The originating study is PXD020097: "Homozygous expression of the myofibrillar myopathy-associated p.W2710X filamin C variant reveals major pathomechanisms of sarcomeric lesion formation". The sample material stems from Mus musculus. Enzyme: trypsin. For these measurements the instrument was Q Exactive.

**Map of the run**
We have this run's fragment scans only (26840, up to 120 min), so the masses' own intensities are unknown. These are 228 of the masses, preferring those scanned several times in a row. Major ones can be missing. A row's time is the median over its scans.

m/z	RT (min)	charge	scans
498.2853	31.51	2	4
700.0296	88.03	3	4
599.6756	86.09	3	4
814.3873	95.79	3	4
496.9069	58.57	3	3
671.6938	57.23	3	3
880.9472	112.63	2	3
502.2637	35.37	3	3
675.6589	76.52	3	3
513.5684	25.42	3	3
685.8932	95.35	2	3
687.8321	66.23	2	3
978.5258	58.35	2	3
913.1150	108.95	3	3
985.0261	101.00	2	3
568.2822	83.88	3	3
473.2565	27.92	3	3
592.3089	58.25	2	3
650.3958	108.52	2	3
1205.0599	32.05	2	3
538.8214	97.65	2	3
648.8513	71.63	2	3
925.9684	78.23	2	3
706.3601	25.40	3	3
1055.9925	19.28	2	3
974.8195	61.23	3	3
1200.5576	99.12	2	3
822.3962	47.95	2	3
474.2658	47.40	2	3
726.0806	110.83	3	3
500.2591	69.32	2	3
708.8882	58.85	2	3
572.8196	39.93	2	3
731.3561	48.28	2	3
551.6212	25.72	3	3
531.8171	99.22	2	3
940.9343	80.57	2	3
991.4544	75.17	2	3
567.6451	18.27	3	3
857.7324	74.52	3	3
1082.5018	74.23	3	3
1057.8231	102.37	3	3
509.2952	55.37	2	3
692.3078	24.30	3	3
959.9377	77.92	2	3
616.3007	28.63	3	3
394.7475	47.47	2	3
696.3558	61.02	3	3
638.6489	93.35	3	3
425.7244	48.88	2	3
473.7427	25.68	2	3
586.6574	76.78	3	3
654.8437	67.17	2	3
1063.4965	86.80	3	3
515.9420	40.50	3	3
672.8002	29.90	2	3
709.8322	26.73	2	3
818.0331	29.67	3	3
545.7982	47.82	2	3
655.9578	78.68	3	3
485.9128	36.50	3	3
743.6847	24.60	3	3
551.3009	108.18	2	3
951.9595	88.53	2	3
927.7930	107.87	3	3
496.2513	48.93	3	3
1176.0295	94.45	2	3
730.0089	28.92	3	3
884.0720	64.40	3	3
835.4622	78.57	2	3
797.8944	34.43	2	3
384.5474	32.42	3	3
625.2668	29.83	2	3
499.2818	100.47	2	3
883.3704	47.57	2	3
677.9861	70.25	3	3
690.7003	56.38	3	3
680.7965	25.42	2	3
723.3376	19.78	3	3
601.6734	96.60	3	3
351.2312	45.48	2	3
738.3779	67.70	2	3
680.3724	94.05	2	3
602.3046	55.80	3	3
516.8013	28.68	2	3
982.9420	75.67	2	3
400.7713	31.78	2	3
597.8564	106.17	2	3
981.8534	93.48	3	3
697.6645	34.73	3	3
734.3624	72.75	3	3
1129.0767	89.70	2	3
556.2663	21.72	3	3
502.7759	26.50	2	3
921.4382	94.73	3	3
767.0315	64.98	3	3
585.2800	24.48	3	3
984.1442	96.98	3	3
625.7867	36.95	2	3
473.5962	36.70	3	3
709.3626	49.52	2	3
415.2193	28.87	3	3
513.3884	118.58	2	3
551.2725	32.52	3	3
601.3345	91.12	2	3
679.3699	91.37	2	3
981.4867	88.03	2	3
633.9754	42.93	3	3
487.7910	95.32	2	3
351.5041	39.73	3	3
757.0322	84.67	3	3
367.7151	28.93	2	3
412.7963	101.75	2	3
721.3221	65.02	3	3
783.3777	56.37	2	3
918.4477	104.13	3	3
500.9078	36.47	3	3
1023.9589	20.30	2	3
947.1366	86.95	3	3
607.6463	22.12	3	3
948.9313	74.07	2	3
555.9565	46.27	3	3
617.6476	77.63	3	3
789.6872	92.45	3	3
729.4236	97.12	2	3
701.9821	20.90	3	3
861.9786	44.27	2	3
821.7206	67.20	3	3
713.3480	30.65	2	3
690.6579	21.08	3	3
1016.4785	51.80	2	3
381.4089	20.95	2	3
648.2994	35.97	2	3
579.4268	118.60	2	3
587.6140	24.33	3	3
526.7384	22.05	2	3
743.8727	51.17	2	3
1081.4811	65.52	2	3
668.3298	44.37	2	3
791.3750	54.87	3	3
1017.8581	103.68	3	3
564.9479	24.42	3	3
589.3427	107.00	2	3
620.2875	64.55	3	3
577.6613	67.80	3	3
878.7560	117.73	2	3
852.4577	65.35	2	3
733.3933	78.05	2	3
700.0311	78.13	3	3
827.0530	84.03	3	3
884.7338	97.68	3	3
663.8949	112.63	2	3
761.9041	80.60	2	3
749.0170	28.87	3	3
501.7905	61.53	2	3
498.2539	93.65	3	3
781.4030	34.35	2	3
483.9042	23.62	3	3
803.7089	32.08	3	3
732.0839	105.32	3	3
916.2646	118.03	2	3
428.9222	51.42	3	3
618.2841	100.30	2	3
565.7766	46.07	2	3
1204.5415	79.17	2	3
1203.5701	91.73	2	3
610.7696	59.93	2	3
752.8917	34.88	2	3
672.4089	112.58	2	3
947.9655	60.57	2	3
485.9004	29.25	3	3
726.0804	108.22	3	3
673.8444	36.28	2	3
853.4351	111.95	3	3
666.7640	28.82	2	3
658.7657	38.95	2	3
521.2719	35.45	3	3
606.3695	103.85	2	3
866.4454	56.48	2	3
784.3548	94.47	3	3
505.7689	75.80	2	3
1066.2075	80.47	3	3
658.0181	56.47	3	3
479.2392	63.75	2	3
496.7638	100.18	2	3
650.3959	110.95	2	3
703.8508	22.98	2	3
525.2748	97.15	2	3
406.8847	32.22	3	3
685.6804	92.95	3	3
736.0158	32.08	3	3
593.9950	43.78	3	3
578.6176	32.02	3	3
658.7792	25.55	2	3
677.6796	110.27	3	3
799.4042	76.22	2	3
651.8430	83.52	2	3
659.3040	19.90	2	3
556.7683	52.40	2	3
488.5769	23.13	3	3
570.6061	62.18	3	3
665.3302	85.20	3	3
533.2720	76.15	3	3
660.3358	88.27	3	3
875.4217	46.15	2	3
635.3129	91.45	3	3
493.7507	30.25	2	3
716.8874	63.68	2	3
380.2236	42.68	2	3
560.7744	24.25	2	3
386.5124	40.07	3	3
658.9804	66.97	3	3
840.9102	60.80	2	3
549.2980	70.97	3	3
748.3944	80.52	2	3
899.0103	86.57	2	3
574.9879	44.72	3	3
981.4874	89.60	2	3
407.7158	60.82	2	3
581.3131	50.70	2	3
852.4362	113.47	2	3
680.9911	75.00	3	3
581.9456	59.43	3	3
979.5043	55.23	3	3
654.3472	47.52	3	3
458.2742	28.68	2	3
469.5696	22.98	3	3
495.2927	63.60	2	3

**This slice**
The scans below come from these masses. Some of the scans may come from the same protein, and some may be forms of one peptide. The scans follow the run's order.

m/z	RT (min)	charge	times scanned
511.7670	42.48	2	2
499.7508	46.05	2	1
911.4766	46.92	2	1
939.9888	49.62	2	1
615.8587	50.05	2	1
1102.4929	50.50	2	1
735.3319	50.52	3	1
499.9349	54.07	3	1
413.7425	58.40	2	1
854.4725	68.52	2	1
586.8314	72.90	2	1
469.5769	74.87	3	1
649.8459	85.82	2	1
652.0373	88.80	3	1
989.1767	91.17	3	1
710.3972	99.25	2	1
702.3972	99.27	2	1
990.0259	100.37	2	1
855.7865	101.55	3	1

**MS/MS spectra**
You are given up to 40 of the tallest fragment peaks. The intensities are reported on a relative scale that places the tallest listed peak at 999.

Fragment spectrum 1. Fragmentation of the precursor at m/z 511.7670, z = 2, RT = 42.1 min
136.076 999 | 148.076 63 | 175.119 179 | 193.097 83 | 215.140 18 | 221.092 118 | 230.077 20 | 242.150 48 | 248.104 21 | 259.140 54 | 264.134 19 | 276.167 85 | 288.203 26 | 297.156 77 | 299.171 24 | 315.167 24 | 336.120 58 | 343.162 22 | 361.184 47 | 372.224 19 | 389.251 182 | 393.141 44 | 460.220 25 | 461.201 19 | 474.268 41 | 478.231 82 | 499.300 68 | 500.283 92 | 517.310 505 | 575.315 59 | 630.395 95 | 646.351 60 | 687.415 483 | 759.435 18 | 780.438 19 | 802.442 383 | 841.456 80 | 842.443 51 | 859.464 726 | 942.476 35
Fragment annotation: imm. Y = 136.08, y8 = 859.46, y7 = 802.44, y1 = 175.12, b2 = 221.09, a2 = 193.10, y8-H2O = 841.46, y8-NH3 = 842.44, int. LQ = 242.15, y2 = 288.20
Candidate peptides:
#1 YGSDLQAIR, probability 40%
#2 YGDSLQAIR, probability 10%
The order of two neighbouring residues is in doubt.
From: Dynein axonemal heavy chain 17 (Dnah17, Q69Z23), if the peptide is right

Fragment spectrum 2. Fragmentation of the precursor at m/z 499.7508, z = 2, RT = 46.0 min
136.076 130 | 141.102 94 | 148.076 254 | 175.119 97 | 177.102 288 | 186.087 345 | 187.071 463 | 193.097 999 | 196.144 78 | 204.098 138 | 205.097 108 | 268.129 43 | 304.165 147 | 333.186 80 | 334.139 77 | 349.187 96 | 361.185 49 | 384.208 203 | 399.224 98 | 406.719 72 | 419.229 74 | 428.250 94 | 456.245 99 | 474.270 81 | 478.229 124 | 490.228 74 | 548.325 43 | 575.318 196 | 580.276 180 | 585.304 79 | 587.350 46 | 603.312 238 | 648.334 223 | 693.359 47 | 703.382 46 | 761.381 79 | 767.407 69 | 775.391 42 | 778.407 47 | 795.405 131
Fragment annotation: a1 = 193.10, y2-NH3 = 187.07, y2-H2O = 186.09, int. GF-CO = 177.10, b5 = 648.33, y2 = 204.10, b6 = 795.41, imm. Y = 136.08, b3 = 478.23, int. GF = 205.10, b2 = 349.19, int. KELG = 428.25, y7-NH3 = 761.38, y3-NH3 = 334.14, a6 = 767.41, y7 = 778.41
Candidate peptides:
#1 (+57.02)-YKELGFQG, probability 85%
From: Myoglobin (Mb, P04247)

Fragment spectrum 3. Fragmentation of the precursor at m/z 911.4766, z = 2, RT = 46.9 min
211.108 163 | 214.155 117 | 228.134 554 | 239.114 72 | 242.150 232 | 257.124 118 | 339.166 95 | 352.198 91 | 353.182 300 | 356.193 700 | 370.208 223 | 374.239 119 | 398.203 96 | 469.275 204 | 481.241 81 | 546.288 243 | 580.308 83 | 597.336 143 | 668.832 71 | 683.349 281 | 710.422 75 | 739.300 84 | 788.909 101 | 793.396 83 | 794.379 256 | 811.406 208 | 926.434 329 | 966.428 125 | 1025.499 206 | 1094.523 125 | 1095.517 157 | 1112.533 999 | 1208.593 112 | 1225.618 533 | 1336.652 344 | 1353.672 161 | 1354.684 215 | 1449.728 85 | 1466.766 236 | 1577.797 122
Fragment annotation: y10 = 1112.53, b3 = 356.19, b2 = 228.13, y11 = 1225.62, y12-NH3 = 1336.65, y8 = 926.43, y6 = 683.35, y7-NH3 = 794.38, y5 = 546.29, y13 = 1466.77, int. QL = 242.15, int. QQL = 370.21, y12 iso1 = 1354.68, y7 = 811.41, y9 = 1025.50, b4 = 469.28, b2-NH3 = 211.11, y12 = 1353.67, y10-NH3 = 1095.52, b5 = 597.34, y10-H2O = 1094.52, y14-NH3 = 1577.80, y3 = 374.24, int. QQ = 257.12, int. QL-CO = 214.16, y11-NH3 = 1208.59, y14-H2O^2 = 788.91, b3-NH3 = 339.17, y13-NH3 = 1449.73, b5-NH3 = 580.31, y7-H2O = 793.40, b6 = 710.42, y12-NH3^2 = 668.83
Candidate peptides:
#1 VQQLQISVDQHGDNLK, probability 99%

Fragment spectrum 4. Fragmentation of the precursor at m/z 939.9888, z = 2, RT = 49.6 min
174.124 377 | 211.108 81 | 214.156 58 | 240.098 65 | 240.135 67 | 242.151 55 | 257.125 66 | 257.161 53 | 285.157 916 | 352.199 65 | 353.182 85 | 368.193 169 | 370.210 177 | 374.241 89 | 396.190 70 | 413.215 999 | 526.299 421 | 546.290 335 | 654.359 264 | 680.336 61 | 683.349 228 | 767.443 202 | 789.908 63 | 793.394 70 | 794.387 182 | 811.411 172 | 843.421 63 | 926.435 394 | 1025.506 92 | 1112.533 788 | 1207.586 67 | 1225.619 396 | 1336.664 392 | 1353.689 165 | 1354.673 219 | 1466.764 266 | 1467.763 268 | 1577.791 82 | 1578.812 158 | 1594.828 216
Against scan 3, this peptide measures about 57.02 Da heavier. The peaks in common include that scan's y6, y7, y8, y9, y10, y11, y12 and y13. Shifted by that mass: scan 3's b2 to 285.16, b3 to 413.22, b4 to 526.30, b5 to 654.36, b6 to 767.44.
Fragment annotation: b3 = 413.22, b2 = 285.16, y10 = 1112.53, b4 = 526.30, y11 = 1225.62, y8 = 926.44, y12-NH3 = 1336.66, y5 = 546.29, y13 iso1 = 1467.76, y13 = 1466.76, b5 = 654.36, y6 = 683.35, y14 = 1594.83, b6 = 767.44, y7-NH3 = 794.39, int. QQL = 370.21, y7 = 811.41, y12 = 1353.69, y9 = 1025.51, y3 = 374.24, y14-NH3 = 1577.79, b3-NH3 = 396.19, y7-H2O = 793.39, int. QQ = 257.13, int. QL-CO = 214.16, int. QL = 242.15, a2 = 257.16
Candidate peptides:
#1 (+57.02)-VQQLQISVDQHGDNLK, probability 70%

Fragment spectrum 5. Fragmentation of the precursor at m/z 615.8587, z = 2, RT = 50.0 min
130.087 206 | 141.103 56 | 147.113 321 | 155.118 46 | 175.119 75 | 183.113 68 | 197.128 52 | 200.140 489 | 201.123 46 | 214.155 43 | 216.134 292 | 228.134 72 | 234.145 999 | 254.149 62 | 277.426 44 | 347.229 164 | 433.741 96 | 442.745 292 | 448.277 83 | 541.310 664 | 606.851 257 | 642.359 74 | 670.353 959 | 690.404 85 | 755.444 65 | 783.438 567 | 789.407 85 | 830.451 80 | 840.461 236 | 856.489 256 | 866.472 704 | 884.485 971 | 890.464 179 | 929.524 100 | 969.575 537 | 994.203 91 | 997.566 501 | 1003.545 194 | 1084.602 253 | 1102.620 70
Fragment annotation: y2 = 234.15, b7 = 884.49, b5 = 670.35, b7-H2O = 866.47, b4 = 541.31, b6 = 783.44, a8 = 969.58, b8 = 997.57, y1 = 147.11, b7^2 = 442.75, y2-H2O = 216.13, precursor-H2O^2 = 606.85, a7 = 856.49, b9 = 1084.60, y1-NH3 = 130.09, y3 = 347.23, b7-H2O^2 = 433.74, y6 = 690.40, y4 = 448.28, a5 = 642.36, int. LS-H2O = 183.11, a6 = 755.44, int. LS = 201.12
Candidate peptides:
#1 (+57.02)-RVLDELTLSK, probability 65%
From: Keratin, type I cytoskeletal 10 (Krt10, P02535) (or a close relative), a common contaminant, if the peptide is right

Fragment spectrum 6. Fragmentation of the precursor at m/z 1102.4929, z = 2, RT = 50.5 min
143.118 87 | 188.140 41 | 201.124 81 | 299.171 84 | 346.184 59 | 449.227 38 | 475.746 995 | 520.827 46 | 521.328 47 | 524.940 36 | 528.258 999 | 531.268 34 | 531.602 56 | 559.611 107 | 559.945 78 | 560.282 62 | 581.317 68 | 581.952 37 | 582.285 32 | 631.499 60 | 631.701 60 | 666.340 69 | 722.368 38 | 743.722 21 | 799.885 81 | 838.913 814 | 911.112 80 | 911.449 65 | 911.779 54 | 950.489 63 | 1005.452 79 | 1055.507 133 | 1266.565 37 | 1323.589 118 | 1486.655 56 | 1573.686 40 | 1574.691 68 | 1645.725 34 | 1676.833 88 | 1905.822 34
Fragment annotation: y15 = 1323.59, a1 = 143.12, b2 = 299.17, y11 = 1005.45, y17 iso1 = 1574.69, y4 = 346.18, y16 = 1486.66, y17 = 1573.69, y14 = 1266.57, y21 = 1905.82
Candidate peptides:
#1 (+57.02)-LQSSSASYGGGFGGGSC(+57.02)QLGGGR, probability 40%

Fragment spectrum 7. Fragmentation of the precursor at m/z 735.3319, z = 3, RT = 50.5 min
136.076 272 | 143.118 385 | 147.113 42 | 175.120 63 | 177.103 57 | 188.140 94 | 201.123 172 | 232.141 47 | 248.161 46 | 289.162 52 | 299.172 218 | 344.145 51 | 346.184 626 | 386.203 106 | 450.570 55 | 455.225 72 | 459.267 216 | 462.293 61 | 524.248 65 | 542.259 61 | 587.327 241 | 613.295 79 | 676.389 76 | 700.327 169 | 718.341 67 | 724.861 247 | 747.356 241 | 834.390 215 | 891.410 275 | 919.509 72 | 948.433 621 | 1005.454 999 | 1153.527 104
Fragment annotation: y11 = 1005.45, y4 = 346.18, y10 = 948.43, a1 = 143.12, y9 = 891.41, imm. Y = 136.08, y7 = 747.36, y6 = 587.33, b2 = 299.17, y5 = 459.27, y8 = 834.39, b7-H2O = 700.33, b3 = 386.20, b6-H2O = 613.30, b4-H2O = 455.23, b7 = 718.34, y1 = 175.12, b5-H2O = 542.26, y3 = 289.16, y2 = 232.14
Candidate peptides:
#1 (+57.02)-LQSSSASYGGGFGGGSC(+57.02)QLGGGR, probability 70%

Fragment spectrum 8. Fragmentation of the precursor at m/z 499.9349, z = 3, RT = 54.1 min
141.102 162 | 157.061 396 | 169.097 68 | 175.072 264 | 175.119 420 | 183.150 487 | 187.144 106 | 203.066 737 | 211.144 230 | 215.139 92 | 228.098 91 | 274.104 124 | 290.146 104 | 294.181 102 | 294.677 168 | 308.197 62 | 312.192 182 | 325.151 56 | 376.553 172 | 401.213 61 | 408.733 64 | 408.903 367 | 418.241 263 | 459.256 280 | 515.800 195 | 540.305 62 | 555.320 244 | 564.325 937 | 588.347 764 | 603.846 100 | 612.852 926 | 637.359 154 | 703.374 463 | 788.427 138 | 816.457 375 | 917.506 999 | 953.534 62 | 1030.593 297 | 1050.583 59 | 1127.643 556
Fragment annotation: y8 = 917.51, y10^2 = 564.33, y11^2 = 612.85, y5 = 588.35, b2 = 203.07, y10 = 1127.64, int. PL-CO = 183.15, y6 = 703.37, y1 = 175.12, y7 = 816.46, y11^3 = 408.90, y9 = 1030.59, y8^2 = 459.26, a2 = 175.07, y3 = 418.24, y10-H2O^2 = 555.32, int. PL = 211.14, y9^2 = 515.80, int. PLT = 312.19, y5^2 = 294.68, int. AP-CO = 141.10, int. PPLTLD = 637.36, b3 = 274.10, int. LT-CO = 187.14, y2 = 290.15, int. PLT-H2O = 294.18, y11-H2O^2 = 603.85, int. LT = 215.14, int. AP = 169.10, y7^2 = 408.73, int. PLTLD = 540.31, int. PPL = 308.20, y3-NH3 = 401.21
Candidate peptides:
#1 SDAPPLTLDGIKDR, probability 99%
From: Acyl carrier protein, mitochondrial (Ndufab1, Q9CR21)

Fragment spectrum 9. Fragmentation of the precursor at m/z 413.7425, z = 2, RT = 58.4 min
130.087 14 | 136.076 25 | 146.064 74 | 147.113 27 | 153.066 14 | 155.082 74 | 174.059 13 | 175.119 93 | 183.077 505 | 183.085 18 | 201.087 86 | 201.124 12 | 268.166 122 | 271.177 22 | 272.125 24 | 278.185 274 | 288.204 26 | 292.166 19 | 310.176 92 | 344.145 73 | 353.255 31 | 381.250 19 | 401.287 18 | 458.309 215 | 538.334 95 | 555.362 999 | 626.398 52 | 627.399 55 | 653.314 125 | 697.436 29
Fragment annotation: y5 = 555.36, b2-H2O = 183.08, y5^2 = 278.19, y4 = 458.31, int. PGL = 268.17, y5-NH3 = 538.33, y1 = 175.12, b2 = 201.09, int. PG = 155.08, y6 = 626.40, y7 = 697.44, y2 = 288.20, b3 = 272.13, y2-NH3 = 271.18, int. PGLL = 381.25, y3 = 401.29
Candidate peptides:
#1 (+42.01)-SAAPGLLR, probability 99%
From: Tripartite motif-containing protein 72 (Trim72, Q1XH17)

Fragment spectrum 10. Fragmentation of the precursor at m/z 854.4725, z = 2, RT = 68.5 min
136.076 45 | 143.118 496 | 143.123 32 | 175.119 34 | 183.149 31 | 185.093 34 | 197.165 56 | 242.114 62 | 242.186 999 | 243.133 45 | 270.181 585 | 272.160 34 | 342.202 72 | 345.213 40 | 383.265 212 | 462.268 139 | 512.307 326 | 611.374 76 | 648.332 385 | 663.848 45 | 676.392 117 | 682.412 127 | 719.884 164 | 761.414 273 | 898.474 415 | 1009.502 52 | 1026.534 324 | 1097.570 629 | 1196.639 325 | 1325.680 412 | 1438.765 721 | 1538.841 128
Fragment annotation: a2 = 242.19, y13 = 1438.77, y10 = 1097.57, b2 = 270.18, a1 = 143.12, y8 = 898.47, y12 = 1325.68, y6 = 648.33, b4 = 512.31, y11 = 1196.64, y9 = 1026.53, y7 = 761.41, b3 = 383.27, y13^2 = 719.88, y4 = 462.27, b6 = 682.41, b5 = 611.37, int. VLE = 342.20, y9-NH3 = 1009.50, int. LE = 243.13, y1 = 175.12
Candidate peptides:
#1 (+57.02)-LVLEVAQHLGESTVR, probability 60%
From: ATP synthase F(1) complex catalytic subunit beta, mitochondrial (Atp5f1b, P56480), if the peptide is right

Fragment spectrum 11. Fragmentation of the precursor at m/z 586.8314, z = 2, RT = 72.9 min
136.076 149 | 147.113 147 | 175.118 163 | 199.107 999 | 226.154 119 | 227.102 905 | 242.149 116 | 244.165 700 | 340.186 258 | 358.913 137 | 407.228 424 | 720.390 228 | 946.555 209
Fragment annotation: a2 = 199.11, b2 = 227.10, y2 = 244.17, b3 = 340.19, y6 = 720.39, y8 = 946.56, y1 = 147.11, y2-H2O = 226.15
Candidate peptides:
#1 EPLISFLEPK, probability 98%
From: Zinc finger homeobox protein 4 (Zfhx4, Q9JJN2)

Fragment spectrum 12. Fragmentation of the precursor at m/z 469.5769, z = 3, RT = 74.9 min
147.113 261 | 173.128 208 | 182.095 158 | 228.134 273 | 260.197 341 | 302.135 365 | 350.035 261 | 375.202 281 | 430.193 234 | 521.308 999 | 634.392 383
Fragment annotation: y4 = 521.31, y5 = 634.39, b3 = 302.14, y2 = 260.20, int. INF = 375.20, int. LN = 228.13, y1 = 147.11, int. DSLN = 430.19
Candidate peptides:
#1 VDSLNDEINFLK, probability 90%

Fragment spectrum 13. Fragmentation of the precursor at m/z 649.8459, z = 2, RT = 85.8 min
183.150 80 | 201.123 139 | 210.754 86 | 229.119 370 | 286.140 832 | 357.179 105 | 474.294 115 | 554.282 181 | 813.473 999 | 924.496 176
Fragment annotation: y7 = 813.47, b3 = 286.14, b2 = 229.12, int. PLEVD = 554.28, y8-H2O = 924.50, a2 = 201.12, y4 = 474.29, b4 = 357.18
Candidate peptides:
#1 (+27.99)-SLGAEPLEVDLK, probability 40%
From: NAD(P) transhydrogenase, mitochondrial (Nnt, Q61941), if the peptide is right

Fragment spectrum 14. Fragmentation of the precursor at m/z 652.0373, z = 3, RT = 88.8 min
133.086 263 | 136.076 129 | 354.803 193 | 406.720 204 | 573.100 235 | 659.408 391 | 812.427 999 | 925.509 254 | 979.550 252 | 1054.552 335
Fragment annotation: b7 = 812.43, y6 = 659.41, b9 = 1054.55, b8 = 925.51, b7^2 = 406.72
Candidate peptides:
#1 (+27.99)-RTVQGLEIELQSQLALK, probability 20%
#2 RT(+27.99)VQGLEIELQSQLALK, probability 10%
The peaks do not settle the modification site.
From: Keratin, type I cytoskeletal 10 (Krt10, P02535) (or a close relative), a common contaminant, if the peptide is right

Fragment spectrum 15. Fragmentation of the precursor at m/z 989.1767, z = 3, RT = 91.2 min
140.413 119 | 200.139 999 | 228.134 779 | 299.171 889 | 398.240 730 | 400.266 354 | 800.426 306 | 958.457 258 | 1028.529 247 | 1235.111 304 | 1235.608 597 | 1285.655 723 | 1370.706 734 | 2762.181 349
Fragment annotation: a2 = 200.14, b3 = 299.17, b2 = 228.13, b4 = 398.24, y21^2 iso1 = 1235.61, y3 = 400.27, y7 = 800.43, y21^2 = 1235.11, y16^2 = 958.46, y9 = 1028.53
Candidate peptides:
#1 (+57.02)-AVAVVAQQLLSQGEHYWEVEVGDKPR, probability 35%
From: Tripartite motif-containing protein 72 (Trim72, Q1XH17), if the peptide is right

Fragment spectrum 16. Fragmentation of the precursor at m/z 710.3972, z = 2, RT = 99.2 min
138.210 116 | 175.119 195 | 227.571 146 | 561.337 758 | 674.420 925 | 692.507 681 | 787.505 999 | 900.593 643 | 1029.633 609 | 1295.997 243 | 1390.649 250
Fragment annotation: y8 = 787.51, y7 = 674.42, y9 = 900.59, y10 = 1029.63
Candidate peptides:
#1 KM(+15.99)DELLKAASLGK, probability 90%
From: Coiled-coil domain containing 191 (Ccdc191, J3QQ27)

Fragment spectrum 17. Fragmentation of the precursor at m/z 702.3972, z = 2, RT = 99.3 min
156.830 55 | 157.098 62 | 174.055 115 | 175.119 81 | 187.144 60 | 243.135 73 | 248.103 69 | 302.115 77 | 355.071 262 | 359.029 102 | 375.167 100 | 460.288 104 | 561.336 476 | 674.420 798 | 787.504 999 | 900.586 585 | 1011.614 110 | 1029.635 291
Relative to scan 16, this peptide measures about 16.00 Da lighter. Shared peaks include scan 16's y7, y8, y9 and y10.
Fragment annotation: y8 = 787.50, y7 = 674.42, y9 = 900.59, y10 = 1029.64, y10-H2O = 1011.61, b3 = 375.17, int. EL = 243.14
Candidate peptides:
#1 KMDELLKAASLGK, probability 90%
From: Coiled-coil domain containing 191 (Ccdc191, J3QQ27)

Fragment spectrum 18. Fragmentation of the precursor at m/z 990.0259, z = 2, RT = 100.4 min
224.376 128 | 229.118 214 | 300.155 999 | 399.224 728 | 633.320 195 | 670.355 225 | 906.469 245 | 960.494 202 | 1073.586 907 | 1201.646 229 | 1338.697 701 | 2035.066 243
Fragment annotation: b3 = 300.16, y9 = 1073.59, b4 = 399.22, y11 = 1338.70, b8 = 906.47, y10 = 1201.65, b2 = 229.12, y8 = 960.49, y5 = 633.32
Candidate peptides:
#1 (+27.99)-TVAVLEHQLVEVEETVR, probability 80%
#2 T(+27.99)VAVLEHQLVEVEETVR, probability 5%
The peaks do not settle the modification site.
From: Tripartite motif-containing protein 72 (Trim72, Q1XH17)

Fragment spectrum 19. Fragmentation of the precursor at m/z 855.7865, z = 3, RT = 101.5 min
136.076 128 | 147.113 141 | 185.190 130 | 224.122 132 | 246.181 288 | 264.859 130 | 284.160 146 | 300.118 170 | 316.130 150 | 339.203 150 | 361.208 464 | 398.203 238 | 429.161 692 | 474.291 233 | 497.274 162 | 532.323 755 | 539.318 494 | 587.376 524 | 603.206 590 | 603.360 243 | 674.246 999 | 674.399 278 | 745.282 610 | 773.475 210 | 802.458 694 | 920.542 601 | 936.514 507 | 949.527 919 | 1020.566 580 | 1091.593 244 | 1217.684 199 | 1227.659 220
Fragment annotation: y8 = 920.54, y5 = 587.38, b10 = 936.51, b6 = 539.32, y3 = 361.21, y2 = 246.18, int. PTAQ = 398.20, y4 = 474.29, y11 = 1227.66, y7 = 773.48, int. PTAQV = 497.27, int. PSV = 284.16, y1 = 147.11, imm. Y = 136.08
Candidate peptides:
#1 APSVALPTAQVSTDSGYFSVLLDVK, probability 90%
From: Heat shock protein beta-6 (Hspb6, Q5EBG6)

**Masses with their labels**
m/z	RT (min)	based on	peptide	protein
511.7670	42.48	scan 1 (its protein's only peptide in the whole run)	YGSDLQAIR (only a guess)	Dnah17, if the peptide is right (rests on one peptide)
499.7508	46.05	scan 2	(+57.02)-YKELGFQG	Mb
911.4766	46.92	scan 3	VQQLQISVDQHGDNLK	-
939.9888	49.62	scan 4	(+57.02)-VQQLQISVDQHGDNLK (uncertain)	-
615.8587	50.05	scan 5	(+57.02)-RVLDELTLSK (uncertain)	Krt10 (or a close relative), a contaminant, if the peptide is right
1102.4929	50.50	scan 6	(+57.02)-LQSSSASYGGGFGGGSC(+57.02)QLGGGR (only a guess)	-
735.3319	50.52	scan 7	(+57.02)-LQSSSASYGGGFGGGSC(+57.02)QLGGGR (uncertain)	-
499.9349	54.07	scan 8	SDAPPLTLDGIKDR	Ndufab1
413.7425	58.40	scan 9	(+42.01)-SAAPGLLR	Trim72
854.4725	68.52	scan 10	(+57.02)-LVLEVAQHLGESTVR (uncertain)	Atp5f1b, if the peptide is right
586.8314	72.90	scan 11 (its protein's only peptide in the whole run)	EPLISFLEPK	Zfhx4 (rests on one peptide)
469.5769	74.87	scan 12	VDSLNDEINFLK	-
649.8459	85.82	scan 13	(+27.99)-SLGAEPLEVDLK (only a guess)	Nnt, if the peptide is right
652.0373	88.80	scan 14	(+27.99)-RTVQGLEIELQSQLALK (only a guess)	Krt10 (or a close relative), a contaminant, if the peptide is right
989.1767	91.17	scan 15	(+57.02)-AVAVVAQQLLSQGEHYWEVEVGDKPR (only a guess)	Trim72, if the peptide is right
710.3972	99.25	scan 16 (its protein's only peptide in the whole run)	KM(+15.99)DELLKAASLGK	Ccdc191 (rests on one peptide)
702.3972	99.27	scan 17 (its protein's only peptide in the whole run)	KMDELLKAASLGK	Ccdc191 (rests on one peptide)
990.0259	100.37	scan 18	(+27.99)-TVAVLEHQLVEVEETVR (site uncertain)	Trim72
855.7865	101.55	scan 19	APSVALPTAQVSTDSGYFSVLLDVK	Hspb6

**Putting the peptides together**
- Scans 9 and 18: 2 peptides of Tripartite motif-containing protein 72 (Trim72, Q1XH17). These scans cover residues 2-9 and 150-166 of its 477 residues. Scan 15 may belong here too.